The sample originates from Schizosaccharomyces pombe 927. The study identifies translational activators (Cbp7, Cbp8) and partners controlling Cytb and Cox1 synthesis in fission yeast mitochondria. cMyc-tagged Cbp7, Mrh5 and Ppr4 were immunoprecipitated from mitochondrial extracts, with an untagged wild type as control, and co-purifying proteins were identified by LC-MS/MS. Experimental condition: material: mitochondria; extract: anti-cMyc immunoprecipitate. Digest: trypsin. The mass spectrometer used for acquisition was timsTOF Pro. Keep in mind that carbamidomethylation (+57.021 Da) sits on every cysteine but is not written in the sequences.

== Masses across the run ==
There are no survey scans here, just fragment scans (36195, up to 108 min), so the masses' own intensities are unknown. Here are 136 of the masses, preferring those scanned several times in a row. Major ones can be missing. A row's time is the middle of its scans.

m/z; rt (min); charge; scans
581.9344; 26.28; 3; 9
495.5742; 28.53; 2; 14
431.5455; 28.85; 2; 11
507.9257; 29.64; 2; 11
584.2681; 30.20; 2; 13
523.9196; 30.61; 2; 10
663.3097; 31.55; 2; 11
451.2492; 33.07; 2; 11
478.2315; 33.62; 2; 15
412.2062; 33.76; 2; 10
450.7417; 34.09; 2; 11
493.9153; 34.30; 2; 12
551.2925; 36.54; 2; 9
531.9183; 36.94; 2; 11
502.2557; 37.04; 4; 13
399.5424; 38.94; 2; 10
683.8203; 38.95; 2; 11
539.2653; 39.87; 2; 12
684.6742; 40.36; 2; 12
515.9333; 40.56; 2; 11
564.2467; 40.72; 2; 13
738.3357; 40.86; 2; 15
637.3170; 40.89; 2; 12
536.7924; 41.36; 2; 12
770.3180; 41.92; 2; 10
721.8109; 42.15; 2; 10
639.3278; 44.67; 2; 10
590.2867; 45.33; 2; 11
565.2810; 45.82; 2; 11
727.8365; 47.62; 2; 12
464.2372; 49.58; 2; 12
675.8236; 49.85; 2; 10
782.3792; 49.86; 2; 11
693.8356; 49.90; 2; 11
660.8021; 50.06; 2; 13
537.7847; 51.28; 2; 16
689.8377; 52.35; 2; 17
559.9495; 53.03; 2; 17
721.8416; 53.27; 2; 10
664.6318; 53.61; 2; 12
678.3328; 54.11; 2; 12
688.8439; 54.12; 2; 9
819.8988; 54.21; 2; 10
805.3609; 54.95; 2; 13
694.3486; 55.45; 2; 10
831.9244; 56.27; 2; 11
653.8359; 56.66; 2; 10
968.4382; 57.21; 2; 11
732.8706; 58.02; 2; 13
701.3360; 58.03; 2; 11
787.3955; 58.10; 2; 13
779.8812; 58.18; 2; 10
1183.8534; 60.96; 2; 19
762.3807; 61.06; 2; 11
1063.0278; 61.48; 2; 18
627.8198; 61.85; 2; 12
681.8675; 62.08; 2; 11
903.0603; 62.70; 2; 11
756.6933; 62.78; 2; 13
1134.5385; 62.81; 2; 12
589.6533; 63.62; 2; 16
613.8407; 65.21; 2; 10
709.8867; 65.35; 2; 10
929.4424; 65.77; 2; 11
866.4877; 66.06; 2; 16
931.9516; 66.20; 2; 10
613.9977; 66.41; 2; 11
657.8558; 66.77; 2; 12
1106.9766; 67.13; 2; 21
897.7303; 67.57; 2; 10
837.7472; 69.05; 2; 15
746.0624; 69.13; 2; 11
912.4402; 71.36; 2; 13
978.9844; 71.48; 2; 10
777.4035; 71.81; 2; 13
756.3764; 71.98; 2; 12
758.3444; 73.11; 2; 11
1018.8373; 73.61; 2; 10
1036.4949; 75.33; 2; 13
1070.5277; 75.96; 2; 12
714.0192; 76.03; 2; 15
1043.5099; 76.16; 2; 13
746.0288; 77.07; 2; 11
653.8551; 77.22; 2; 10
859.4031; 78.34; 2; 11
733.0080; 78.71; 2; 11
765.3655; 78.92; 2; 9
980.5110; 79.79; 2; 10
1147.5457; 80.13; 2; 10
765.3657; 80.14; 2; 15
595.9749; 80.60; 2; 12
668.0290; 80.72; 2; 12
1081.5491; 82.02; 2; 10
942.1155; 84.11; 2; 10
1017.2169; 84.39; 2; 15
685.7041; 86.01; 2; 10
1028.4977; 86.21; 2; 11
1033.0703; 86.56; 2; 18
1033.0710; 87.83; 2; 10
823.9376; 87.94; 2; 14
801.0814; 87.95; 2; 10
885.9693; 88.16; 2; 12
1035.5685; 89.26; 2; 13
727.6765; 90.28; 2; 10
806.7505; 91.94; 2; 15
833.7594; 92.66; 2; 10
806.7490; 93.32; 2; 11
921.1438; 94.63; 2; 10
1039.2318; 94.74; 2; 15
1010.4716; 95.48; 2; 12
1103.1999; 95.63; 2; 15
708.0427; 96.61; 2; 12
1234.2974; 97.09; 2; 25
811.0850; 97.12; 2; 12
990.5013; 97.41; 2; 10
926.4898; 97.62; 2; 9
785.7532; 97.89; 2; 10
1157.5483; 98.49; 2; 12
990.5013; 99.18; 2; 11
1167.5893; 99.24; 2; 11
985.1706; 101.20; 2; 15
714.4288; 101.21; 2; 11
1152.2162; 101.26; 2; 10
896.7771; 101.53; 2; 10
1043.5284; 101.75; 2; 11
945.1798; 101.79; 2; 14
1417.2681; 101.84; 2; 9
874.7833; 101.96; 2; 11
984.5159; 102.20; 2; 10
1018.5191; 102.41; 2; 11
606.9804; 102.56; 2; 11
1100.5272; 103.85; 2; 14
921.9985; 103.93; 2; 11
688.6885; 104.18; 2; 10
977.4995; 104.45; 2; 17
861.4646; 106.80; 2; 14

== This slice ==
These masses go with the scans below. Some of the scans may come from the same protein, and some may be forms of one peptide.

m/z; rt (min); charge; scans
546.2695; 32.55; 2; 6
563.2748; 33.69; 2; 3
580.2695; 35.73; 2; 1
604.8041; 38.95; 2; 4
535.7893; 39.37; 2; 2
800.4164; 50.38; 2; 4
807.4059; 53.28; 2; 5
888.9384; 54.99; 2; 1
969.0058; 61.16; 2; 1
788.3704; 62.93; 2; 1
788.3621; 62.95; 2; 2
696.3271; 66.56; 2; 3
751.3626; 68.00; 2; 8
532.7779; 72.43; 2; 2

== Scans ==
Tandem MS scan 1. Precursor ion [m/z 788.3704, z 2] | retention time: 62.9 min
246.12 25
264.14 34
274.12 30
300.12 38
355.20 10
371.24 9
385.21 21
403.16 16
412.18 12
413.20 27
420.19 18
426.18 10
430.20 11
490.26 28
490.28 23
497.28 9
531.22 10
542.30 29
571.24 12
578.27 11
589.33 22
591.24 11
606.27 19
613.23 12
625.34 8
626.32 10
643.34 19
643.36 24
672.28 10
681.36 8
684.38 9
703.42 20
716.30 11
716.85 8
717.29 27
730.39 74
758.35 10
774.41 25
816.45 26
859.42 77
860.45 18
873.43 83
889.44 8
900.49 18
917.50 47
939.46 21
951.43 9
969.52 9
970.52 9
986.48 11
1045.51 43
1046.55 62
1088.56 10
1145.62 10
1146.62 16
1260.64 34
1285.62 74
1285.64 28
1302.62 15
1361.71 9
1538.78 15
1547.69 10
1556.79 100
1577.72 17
Interpretation: SWEQWESTGNPVR (confidence 90%)
From: Uncharacterized protein C630.12 (SPAC630.12, Q9UUH0)
Explained peaks: 859.42 -> y8 | 730.39 -> y7 | 1045.51 -> y9 | 274.12 -> b2 | 542.30 -> y5 | 717.29 -> b5 | 246.12 -> a2 | 643.36 -> y6 | 403.16 -> b3 | 1302.62 -> y11 | 578.27 -> y10-H2O²⁺ | 626.32 -> y6-NH3 | 531.22 -> b4 | 371.24 -> y3 | 625.34 -> y6-H2O
Apparently also in the isolation window: QSVDVETNIVSVER, charge 2, m/z 787.90; its peaks: 490.26 -> y4 | 589.33 -> y5 | 816.45 -> y7 | 917.50 -> y8 | 986.48 -> b9 | 1046.55 -> y9 | 1145.62 -> y10 | 1260.64 -> y11

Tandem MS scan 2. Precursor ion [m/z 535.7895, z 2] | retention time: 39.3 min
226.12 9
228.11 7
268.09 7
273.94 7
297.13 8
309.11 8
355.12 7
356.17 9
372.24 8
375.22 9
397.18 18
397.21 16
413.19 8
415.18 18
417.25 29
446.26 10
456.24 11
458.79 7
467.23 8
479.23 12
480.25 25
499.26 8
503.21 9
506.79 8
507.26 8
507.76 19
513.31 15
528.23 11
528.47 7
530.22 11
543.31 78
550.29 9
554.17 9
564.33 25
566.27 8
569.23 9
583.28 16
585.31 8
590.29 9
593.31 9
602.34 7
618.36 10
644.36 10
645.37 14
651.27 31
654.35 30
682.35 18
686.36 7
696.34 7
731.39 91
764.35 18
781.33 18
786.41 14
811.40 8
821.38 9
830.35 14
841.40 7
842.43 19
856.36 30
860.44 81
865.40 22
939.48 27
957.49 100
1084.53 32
Interpretation: LPESTPAVEK (confidence 99%)
From: Vesicle-associated membrane protein-associated protein scs2 (scs2, O60119)
Explained peaks: 957.49 -> y9 | 731.39 -> y7 | 860.44 -> y8 | 543.31 -> y5 | 939.48 -> y9-H2O | 842.43 -> y8-H2O | 415.18 -> int PEST | 397.21 -> int PAVE | 644.36 -> y6 | 446.26 -> y4 | 375.22 -> y3

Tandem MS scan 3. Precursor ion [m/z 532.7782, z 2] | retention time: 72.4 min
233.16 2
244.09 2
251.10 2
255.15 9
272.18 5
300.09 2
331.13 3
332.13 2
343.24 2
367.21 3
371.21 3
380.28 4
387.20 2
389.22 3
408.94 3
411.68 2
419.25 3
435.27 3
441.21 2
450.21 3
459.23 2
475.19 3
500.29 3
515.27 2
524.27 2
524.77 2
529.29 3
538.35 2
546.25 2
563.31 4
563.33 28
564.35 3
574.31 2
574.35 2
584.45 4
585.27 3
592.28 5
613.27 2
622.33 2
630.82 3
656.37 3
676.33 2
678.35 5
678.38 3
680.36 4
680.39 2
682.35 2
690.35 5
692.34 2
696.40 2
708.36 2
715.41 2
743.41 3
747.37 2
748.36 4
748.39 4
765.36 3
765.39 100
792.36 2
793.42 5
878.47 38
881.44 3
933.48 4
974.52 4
Interpretation: WISDQFLR (confidence 99%)
From: Uncharacterized protein C630.12 (SPAC630.12, Q9UUH0)
Explained peaks: 765.39 -> y6 | 878.47 -> y7 | 563.33 -> y4 | 272.18 -> a2 | 678.35 -> y5 | 748.36 -> y6-NH3 | 435.27 -> y3 | 387.20 -> b3 | 747.37 -> y6-H2O | 244.09 -> int DQ | 613.27 -> b5-NH3 | 524.27 -> precursor-NH3²⁺

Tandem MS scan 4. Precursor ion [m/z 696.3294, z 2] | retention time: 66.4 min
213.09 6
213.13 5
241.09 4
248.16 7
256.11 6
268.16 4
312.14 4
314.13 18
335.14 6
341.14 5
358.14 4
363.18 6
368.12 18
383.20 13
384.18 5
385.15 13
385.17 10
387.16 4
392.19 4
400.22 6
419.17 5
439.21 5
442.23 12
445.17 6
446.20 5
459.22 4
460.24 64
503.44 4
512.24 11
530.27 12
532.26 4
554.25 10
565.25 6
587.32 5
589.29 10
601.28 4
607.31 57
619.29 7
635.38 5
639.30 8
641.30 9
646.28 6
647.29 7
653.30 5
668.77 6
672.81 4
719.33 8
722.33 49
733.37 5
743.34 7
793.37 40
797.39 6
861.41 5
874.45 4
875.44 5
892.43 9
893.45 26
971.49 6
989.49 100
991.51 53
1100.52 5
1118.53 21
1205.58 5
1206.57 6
Interpretation: WSEPVADFPDTK (confidence 99%)
From: Probable glycosidase C21B10.07 (SPBC21B10.07, Q9USW3)
Explained peaks: 989.49 -> y9 | 460.24 -> y4 | 607.31 -> y5 | 722.33 -> y6 | 793.37 -> y7 | 1118.53 -> y10 | 314.13 -> int SEP | 385.15 -> b3-H2O | 442.23 -> y4-H2O | 589.29 -> y5-H2O | 892.43 -> y8 | 248.16 -> y2 | 971.49 -> y9-H2O | 363.18 -> y3 | 256.11 -> b2-H2O | 213.09 -> int PD | 1100.52 -> y10-H2O | 1205.58 -> y11

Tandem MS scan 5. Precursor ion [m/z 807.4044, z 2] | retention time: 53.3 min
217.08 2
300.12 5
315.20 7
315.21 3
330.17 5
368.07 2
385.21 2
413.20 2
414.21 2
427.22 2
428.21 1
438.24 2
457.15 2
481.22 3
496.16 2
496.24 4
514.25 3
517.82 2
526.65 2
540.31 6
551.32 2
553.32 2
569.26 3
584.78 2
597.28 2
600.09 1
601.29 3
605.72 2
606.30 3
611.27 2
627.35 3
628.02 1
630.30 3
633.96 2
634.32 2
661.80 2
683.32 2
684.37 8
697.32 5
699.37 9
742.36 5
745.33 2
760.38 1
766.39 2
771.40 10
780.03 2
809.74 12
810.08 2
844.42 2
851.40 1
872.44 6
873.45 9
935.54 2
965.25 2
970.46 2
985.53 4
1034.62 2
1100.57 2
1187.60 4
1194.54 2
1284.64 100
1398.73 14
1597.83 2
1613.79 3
Interpretation: SEIPSDITSGSPQPAK (confidence 99%)
From: Probable glycosidase C21B10.07 (SPBC21B10.07, Q9USW3)
Explained peaks: 1284.64 -> y13 | 771.40 -> y8 | 699.37 -> y14²⁺ | 684.37 -> y7 | 315.20 -> y3 | 540.31 -> y5 | 872.44 -> y9 | 330.17 -> b3 | 300.12 -> int PSD | 742.36 -> b7 | 496.24 -> b5-H2O | 1187.60 -> y12 | 985.53 -> y10 | 514.25 -> b5 | 627.35 -> y6 | 601.29 -> int PSDITS | 1100.57 -> y11 | 634.32 -> y13-NH3²⁺ | 611.27 -> b6-H2O | 413.20 -> int IPSD | 217.08 -> b2 | 427.22 -> b4 | 428.21 -> y9-NH3²⁺

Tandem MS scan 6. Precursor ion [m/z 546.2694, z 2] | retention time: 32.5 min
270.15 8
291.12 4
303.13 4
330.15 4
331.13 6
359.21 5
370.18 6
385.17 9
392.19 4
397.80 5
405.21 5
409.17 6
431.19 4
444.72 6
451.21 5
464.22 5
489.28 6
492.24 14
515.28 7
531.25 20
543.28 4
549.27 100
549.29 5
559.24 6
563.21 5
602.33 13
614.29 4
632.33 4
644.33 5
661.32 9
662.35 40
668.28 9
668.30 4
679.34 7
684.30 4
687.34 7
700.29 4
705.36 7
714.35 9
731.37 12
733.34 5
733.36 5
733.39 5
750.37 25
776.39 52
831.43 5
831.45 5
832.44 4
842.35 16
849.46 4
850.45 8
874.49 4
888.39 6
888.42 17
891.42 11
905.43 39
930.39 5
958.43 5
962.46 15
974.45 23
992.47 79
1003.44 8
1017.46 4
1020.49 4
Interpretation: VSENLGSETR (confidence 99%)
From: Vesicle-associated membrane protein-associated protein scs2 (scs2, O60119)
Explained peaks: 549.27 -> y5 | 992.47 -> y9 | 776.39 -> y7 | 662.35 -> y6 | 905.43 -> y8 | 974.45 -> y9-H2O | 531.25 -> y5-H2O | 888.42 -> y8-NH3 | 492.24 -> y4 | 687.34 -> b7 | 515.28 -> a5 | 405.21 -> y3 | 644.33 -> y6-H2O | 543.28 -> b5

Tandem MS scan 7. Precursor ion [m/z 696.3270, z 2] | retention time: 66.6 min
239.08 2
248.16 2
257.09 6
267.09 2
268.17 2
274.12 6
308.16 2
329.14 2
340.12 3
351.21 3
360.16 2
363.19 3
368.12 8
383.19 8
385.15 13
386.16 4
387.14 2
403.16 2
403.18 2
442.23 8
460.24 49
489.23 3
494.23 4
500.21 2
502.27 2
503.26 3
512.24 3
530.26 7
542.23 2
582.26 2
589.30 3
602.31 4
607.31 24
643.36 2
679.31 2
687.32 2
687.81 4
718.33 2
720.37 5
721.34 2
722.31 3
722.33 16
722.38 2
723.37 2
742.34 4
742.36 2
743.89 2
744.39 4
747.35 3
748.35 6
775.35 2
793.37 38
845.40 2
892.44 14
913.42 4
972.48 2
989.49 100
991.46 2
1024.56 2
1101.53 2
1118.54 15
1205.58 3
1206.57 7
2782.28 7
Same precursor as scan 4 and at about the same time. The peaks in common include that scan's y4, y5, y6, y7, y8, y9, y10 and y11.
Interpretation: WSEPVADFPDTK (confidence 99%)
From: Probable glycosidase C21B10.07 (SPBC21B10.07, Q9USW3)
Explained peaks: 989.49 -> y9 | 460.24 -> y4 | 793.37 -> y7 | 607.31 -> y5 | 722.33 -> y6 | 1118.54 -> y10 | 892.44 -> y8 | 385.15 -> b3-H2O | 442.23 -> y4-H2O | 383.19 -> int PVAD | 530.26 -> int PVADF | 274.12 -> b2 | 687.81 -> precursor-NH3²⁺ | 589.30 -> y5-H2O | 1205.58 -> y11 | 363.19 -> y3 | 360.16 -> int DFP | 403.16 -> b3 | 268.17 -> int PVA | 687.32 -> precursor-H2O²⁺ | 500.21 -> b4 | 248.16 -> y2 | 972.48 -> y9-NH3

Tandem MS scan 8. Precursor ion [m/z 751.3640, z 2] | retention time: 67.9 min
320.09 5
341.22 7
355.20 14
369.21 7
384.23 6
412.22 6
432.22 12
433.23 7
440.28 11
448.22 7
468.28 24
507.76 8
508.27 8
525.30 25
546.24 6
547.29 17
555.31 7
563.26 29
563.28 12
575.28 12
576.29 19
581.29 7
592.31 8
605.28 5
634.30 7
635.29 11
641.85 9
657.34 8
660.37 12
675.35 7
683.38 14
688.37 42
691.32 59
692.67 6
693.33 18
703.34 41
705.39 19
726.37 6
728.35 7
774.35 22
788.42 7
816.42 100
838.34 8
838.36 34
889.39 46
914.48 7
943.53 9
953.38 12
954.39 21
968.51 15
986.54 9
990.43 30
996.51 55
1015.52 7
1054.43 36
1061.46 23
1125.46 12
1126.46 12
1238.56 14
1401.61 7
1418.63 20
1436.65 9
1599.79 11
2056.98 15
Interpretation: no peptide assigned

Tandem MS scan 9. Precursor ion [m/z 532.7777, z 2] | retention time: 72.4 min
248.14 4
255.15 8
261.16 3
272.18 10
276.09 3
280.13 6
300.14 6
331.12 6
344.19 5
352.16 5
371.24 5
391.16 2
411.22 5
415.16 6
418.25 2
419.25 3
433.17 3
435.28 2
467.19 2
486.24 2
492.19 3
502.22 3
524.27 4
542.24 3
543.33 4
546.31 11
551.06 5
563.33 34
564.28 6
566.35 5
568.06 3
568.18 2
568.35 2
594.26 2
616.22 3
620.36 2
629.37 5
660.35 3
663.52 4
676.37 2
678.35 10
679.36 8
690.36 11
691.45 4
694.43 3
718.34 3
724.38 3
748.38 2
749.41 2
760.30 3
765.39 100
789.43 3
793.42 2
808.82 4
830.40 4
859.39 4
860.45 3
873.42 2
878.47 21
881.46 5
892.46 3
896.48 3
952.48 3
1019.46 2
The same precursor as scan 3 and at about the same time. Shared peaks include that scan's y4, y5, y6 and y7.
Interpretation: WISDQFLR (confidence 99%)
From: Uncharacterized protein C630.12 (SPAC630.12, Q9UUH0)
Explained peaks: 765.39 -> y6 | 563.33 -> y4 | 878.47 -> y7 | 546.31 -> y4-NH3 | 272.18 -> a2 | 678.35 -> y5 | 331.12 -> int SDQ | 524.27 -> precursor-NH3²⁺ | 860.45 -> y7-H2O | 261.16 -> int FL | 502.22 -> b4 | 660.35 -> y5-H2O | 435.28 -> y3 | 418.25 -> y3-NH3 | 873.42 -> b7-NH3

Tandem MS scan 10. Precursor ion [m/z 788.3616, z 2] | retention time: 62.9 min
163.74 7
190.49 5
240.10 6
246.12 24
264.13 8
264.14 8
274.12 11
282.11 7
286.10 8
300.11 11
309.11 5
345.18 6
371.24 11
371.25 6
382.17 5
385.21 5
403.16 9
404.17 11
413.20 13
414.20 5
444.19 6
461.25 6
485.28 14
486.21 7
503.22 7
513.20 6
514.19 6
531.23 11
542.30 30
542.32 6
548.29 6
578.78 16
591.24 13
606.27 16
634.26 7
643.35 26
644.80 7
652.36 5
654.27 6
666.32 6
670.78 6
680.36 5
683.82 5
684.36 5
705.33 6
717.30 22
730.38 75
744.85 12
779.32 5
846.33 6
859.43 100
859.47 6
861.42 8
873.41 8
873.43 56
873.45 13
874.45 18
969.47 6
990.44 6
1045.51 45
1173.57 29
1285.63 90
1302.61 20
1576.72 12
The same precursor as scan 1 and at about the same time. The peaks in common include that scan's b5, y3, y5, y6, y7, y8, y9 and y11.
Interpretation: SWEQWESTGNPVR (confidence 99%)
From: Uncharacterized protein C630.12 (SPAC630.12, Q9UUH0)
Explained peaks: 859.43 -> y8 | 730.38 -> y7 | 1045.51 -> y9 | 542.30 -> y5 | 1173.57 -> y10 | 643.35 -> y6 | 246.12 -> a2 | 717.30 -> b5 | 1302.61 -> y11 | 578.78 -> y10-NH3²⁺ | 485.28 -> y4 | 744.85 -> y12²⁺ | 371.24 -> y3 | 274.12 -> b2 | 531.23 -> b4 | 403.16 -> b3 | 503.22 -> a4 | 846.33 -> b6 | 514.19 -> b4-NH3 | 444.19 -> int WEQ | 513.20 -> b4-H2O

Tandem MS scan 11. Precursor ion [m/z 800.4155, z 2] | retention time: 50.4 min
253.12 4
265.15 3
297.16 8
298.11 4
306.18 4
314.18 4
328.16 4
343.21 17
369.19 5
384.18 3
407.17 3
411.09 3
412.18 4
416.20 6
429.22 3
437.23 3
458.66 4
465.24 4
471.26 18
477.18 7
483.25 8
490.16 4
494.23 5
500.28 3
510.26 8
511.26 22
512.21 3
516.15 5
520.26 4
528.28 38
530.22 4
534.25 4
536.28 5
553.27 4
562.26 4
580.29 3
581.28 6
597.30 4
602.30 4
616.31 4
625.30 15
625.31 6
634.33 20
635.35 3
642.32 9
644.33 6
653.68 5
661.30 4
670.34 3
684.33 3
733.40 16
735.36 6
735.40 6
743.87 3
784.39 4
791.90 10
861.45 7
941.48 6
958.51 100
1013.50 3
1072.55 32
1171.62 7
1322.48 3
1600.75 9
Interpretation: LSNNVNPQVYQPAR (confidence 99%)
From: Uncharacterized protein C630.12 (SPAC630.12, Q9UUH0)
Explained peaks: 958.51 -> y8 | 528.28 -> b5 | 1072.55 -> y9 | 634.33 -> y5 | 471.26 -> y4 | 343.21 -> y3 | 733.40 -> y6 | 625.30 -> b6-NH3 | 791.90 -> precursor-NH3²⁺ | 642.32 -> b6 | 510.26 -> b5-H2O | 297.16 -> b3-H2O | 1171.62 -> y10 | 861.45 -> y7 | 735.36 -> y13-NH3²⁺ | 941.48 -> y8-NH3 | 616.31 -> int PQVYQ | 412.18 -> b4-NH3 | 328.16 -> int NNV | 500.28 -> a5 | 743.87 -> y13²⁺

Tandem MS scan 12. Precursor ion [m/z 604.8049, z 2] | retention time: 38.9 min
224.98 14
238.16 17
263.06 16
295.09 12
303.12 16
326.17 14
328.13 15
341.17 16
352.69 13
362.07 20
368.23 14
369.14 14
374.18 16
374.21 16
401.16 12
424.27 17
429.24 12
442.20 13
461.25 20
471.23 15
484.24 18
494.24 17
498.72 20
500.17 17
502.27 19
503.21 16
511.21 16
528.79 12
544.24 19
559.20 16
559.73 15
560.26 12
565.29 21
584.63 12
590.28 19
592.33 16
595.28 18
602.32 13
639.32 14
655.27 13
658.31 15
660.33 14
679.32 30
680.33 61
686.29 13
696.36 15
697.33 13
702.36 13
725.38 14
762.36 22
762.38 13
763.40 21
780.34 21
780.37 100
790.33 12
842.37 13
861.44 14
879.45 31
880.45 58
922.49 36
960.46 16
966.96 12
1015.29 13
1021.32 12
Interpretation: DTIVTAESASSK (confidence 90%)
From: Vesicle-associated membrane protein-associated protein scs2 (scs2, O60119)
Explained peaks: 780.37 -> y8 | 879.45 -> y9 | 679.32 -> y7 | 762.36 -> y8-H2O | 590.28 -> y6-H2O | 374.21 -> y4-H2O | 861.44 -> y9-H2O | 429.24 -> b4

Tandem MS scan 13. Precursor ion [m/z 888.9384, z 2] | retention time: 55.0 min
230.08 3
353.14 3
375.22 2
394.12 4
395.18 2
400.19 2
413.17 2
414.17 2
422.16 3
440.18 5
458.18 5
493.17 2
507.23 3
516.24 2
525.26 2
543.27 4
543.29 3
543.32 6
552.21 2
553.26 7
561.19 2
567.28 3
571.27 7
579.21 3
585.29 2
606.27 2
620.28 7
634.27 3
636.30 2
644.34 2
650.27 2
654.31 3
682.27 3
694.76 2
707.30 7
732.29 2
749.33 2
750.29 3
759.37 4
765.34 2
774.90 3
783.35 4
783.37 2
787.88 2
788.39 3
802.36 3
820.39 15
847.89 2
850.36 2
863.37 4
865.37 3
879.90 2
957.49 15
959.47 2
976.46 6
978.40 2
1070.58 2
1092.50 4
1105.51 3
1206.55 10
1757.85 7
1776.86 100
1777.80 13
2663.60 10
Interpretation: NDFDSKLPESTPAVEK (confidence 90%)
From: Vesicle-associated membrane protein-associated protein scs2 (scs2, O60119)
Explained peaks: 820.39 -> b7 | 957.49 -> y9 | 707.30 -> b6 | 543.32 -> y5 | 579.21 -> b5 | 230.08 -> b2 | 561.19 -> b5-H2O | 1070.58 -> y10
Apparently also in the isolation window: SDGPTITELNENETEK, charge 2, m/z 888.91; its peaks: 571.27 -> b6 | 863.37 -> y7 | 976.46 -> y8 | 1206.55 -> y10

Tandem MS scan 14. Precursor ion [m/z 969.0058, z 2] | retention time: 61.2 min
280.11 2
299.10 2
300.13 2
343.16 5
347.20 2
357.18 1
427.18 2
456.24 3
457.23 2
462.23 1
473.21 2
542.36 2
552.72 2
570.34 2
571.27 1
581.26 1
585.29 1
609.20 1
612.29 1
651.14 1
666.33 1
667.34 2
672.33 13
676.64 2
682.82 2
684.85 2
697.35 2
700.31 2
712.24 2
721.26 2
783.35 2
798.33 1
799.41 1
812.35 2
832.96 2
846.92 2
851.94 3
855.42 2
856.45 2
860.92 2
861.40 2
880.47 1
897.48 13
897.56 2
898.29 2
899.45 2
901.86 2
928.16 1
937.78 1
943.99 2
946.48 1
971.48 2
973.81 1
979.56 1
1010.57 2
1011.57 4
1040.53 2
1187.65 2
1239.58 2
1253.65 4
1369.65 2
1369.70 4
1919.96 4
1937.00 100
Interpretation: VQDIIDNEIPKPSESPR (confidence 90%)
From: Vesicle-associated membrane protein-associated protein scs2 (scs2, O60119)
Explained peaks: 1937.00 -> precursor | 672.33 -> y6 | 897.48 -> y8 | 343.16 -> b3 | 1253.65 -> y11 | 456.24 -> b4 | 1010.57 -> y9 | 1040.53 -> b9 | 846.92 -> y15-NH3²⁺ | 684.85 -> y12²⁺ | 880.47 -> y8-NH3 | 666.33 -> b6-H2O

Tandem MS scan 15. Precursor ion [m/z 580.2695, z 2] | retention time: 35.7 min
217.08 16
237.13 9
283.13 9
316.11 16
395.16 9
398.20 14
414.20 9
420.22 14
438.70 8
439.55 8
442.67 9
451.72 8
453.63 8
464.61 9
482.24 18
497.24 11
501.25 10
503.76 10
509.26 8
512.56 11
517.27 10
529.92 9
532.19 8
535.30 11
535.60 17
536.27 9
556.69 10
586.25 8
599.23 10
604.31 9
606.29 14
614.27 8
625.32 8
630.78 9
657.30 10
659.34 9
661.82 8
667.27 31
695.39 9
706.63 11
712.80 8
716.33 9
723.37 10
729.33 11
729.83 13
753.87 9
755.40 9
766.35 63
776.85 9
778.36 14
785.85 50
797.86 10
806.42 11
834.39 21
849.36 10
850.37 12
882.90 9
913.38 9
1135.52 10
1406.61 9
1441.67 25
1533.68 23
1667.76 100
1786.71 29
Interpretation: unassigned

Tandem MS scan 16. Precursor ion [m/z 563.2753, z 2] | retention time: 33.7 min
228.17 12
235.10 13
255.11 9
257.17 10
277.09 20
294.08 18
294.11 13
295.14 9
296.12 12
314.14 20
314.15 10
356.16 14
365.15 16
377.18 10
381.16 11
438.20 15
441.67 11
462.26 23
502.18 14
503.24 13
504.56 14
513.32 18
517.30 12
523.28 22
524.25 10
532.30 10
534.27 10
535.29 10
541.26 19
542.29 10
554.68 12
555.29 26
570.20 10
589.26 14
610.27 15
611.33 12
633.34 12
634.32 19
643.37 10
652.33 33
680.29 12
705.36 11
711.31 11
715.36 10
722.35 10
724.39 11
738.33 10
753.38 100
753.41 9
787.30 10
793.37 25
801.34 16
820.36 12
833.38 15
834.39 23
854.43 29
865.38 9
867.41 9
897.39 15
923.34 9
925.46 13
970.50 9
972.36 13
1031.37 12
Interpretation: EAATTEYNVK (confidence 99%)
From: Uncharacterized protein C630.12 (SPAC630.12, Q9UUH0)
Explained peaks: 753.38 -> y6 | 652.33 -> y5 | 854.43 -> y7 | 523.28 -> y4 | 634.32 -> y5-H2O | 925.46 -> y8 | 228.17 -> y2-H2O | 377.18 -> int YNV

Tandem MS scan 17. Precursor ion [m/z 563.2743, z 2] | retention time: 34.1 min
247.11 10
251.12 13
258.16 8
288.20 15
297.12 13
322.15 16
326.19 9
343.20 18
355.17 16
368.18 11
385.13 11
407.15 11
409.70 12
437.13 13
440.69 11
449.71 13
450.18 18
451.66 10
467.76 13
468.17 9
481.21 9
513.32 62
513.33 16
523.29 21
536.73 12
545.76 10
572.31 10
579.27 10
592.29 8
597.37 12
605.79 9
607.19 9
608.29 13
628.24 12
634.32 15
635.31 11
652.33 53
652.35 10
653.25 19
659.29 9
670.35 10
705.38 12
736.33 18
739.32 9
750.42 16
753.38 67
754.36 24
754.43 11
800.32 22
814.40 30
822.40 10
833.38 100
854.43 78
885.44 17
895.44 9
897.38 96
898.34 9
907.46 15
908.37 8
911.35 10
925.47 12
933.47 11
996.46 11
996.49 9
Same precursor as scan 16 and at about the same time. The peaks in common include that scan's y4, y5, y6, y7 and y8.
Interpretation: EAATTEYNVK (confidence 99%)
From: Uncharacterized protein C630.12 (SPAC630.12, Q9UUH0)
Explained peaks: 854.43 -> y7 | 753.38 -> y6 | 652.33 -> y5 | 523.29 -> y4 | 343.20 -> y3-NH3 | 907.46 -> y8-H2O | 634.32 -> y5-H2O | 925.47 -> y8 | 368.18 -> y6-H2O²⁺ | 635.31 -> y5-NH3 | 996.49 -> y9

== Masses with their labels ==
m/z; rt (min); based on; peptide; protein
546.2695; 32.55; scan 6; VSENLGSETR; scs2
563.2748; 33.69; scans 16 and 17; EAATTEYNVK; SPAC630.12
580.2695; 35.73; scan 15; unknown; -
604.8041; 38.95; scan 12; DTIVTAESASSK; scs2
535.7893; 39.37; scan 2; LPESTPAVEK; scs2
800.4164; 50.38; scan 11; LSNNVNPQVYQPAR; SPAC630.12
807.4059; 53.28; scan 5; SEIPSDITSGSPQPAK; SPBC21B10.07
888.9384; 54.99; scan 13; NDFDSKLPESTPAVEK; scs2
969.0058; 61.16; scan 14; VQDIIDNEIPKPSESPR; scs2
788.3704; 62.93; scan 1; SWEQWESTGNPVR; SPAC630.12
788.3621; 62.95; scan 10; SWEQWESTGNPVR; SPAC630.12
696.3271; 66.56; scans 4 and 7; WSEPVADFPDTK; SPBC21B10.07
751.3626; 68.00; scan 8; unknown; -
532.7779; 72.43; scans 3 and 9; WISDQFLR; SPAC630.12

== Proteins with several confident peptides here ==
- Scans 1, 3, 9, 10, 11, 16 and 17: 4 peptides of Uncharacterized protein C630.12 (SPAC630.12, Q9UUH0). These scans cover residues 35-47, 74-81, 182-195 and 287-296 of its 422 residues.
- Scans 2, 6, 12, 13 and 14: 5 peptides of Vesicle-associated membrane protein-associated protein scs2 (scs2, O60119). These scans cover residues 227-238, 247-263 and 294-319 of its 383 residues.
- Scans 4, 5 and 7: 2 peptides of Probable glycosidase C21B10.07 (SPBC21B10.07, Q9USW3). These scans cover residues 329-356 of its 419 residues.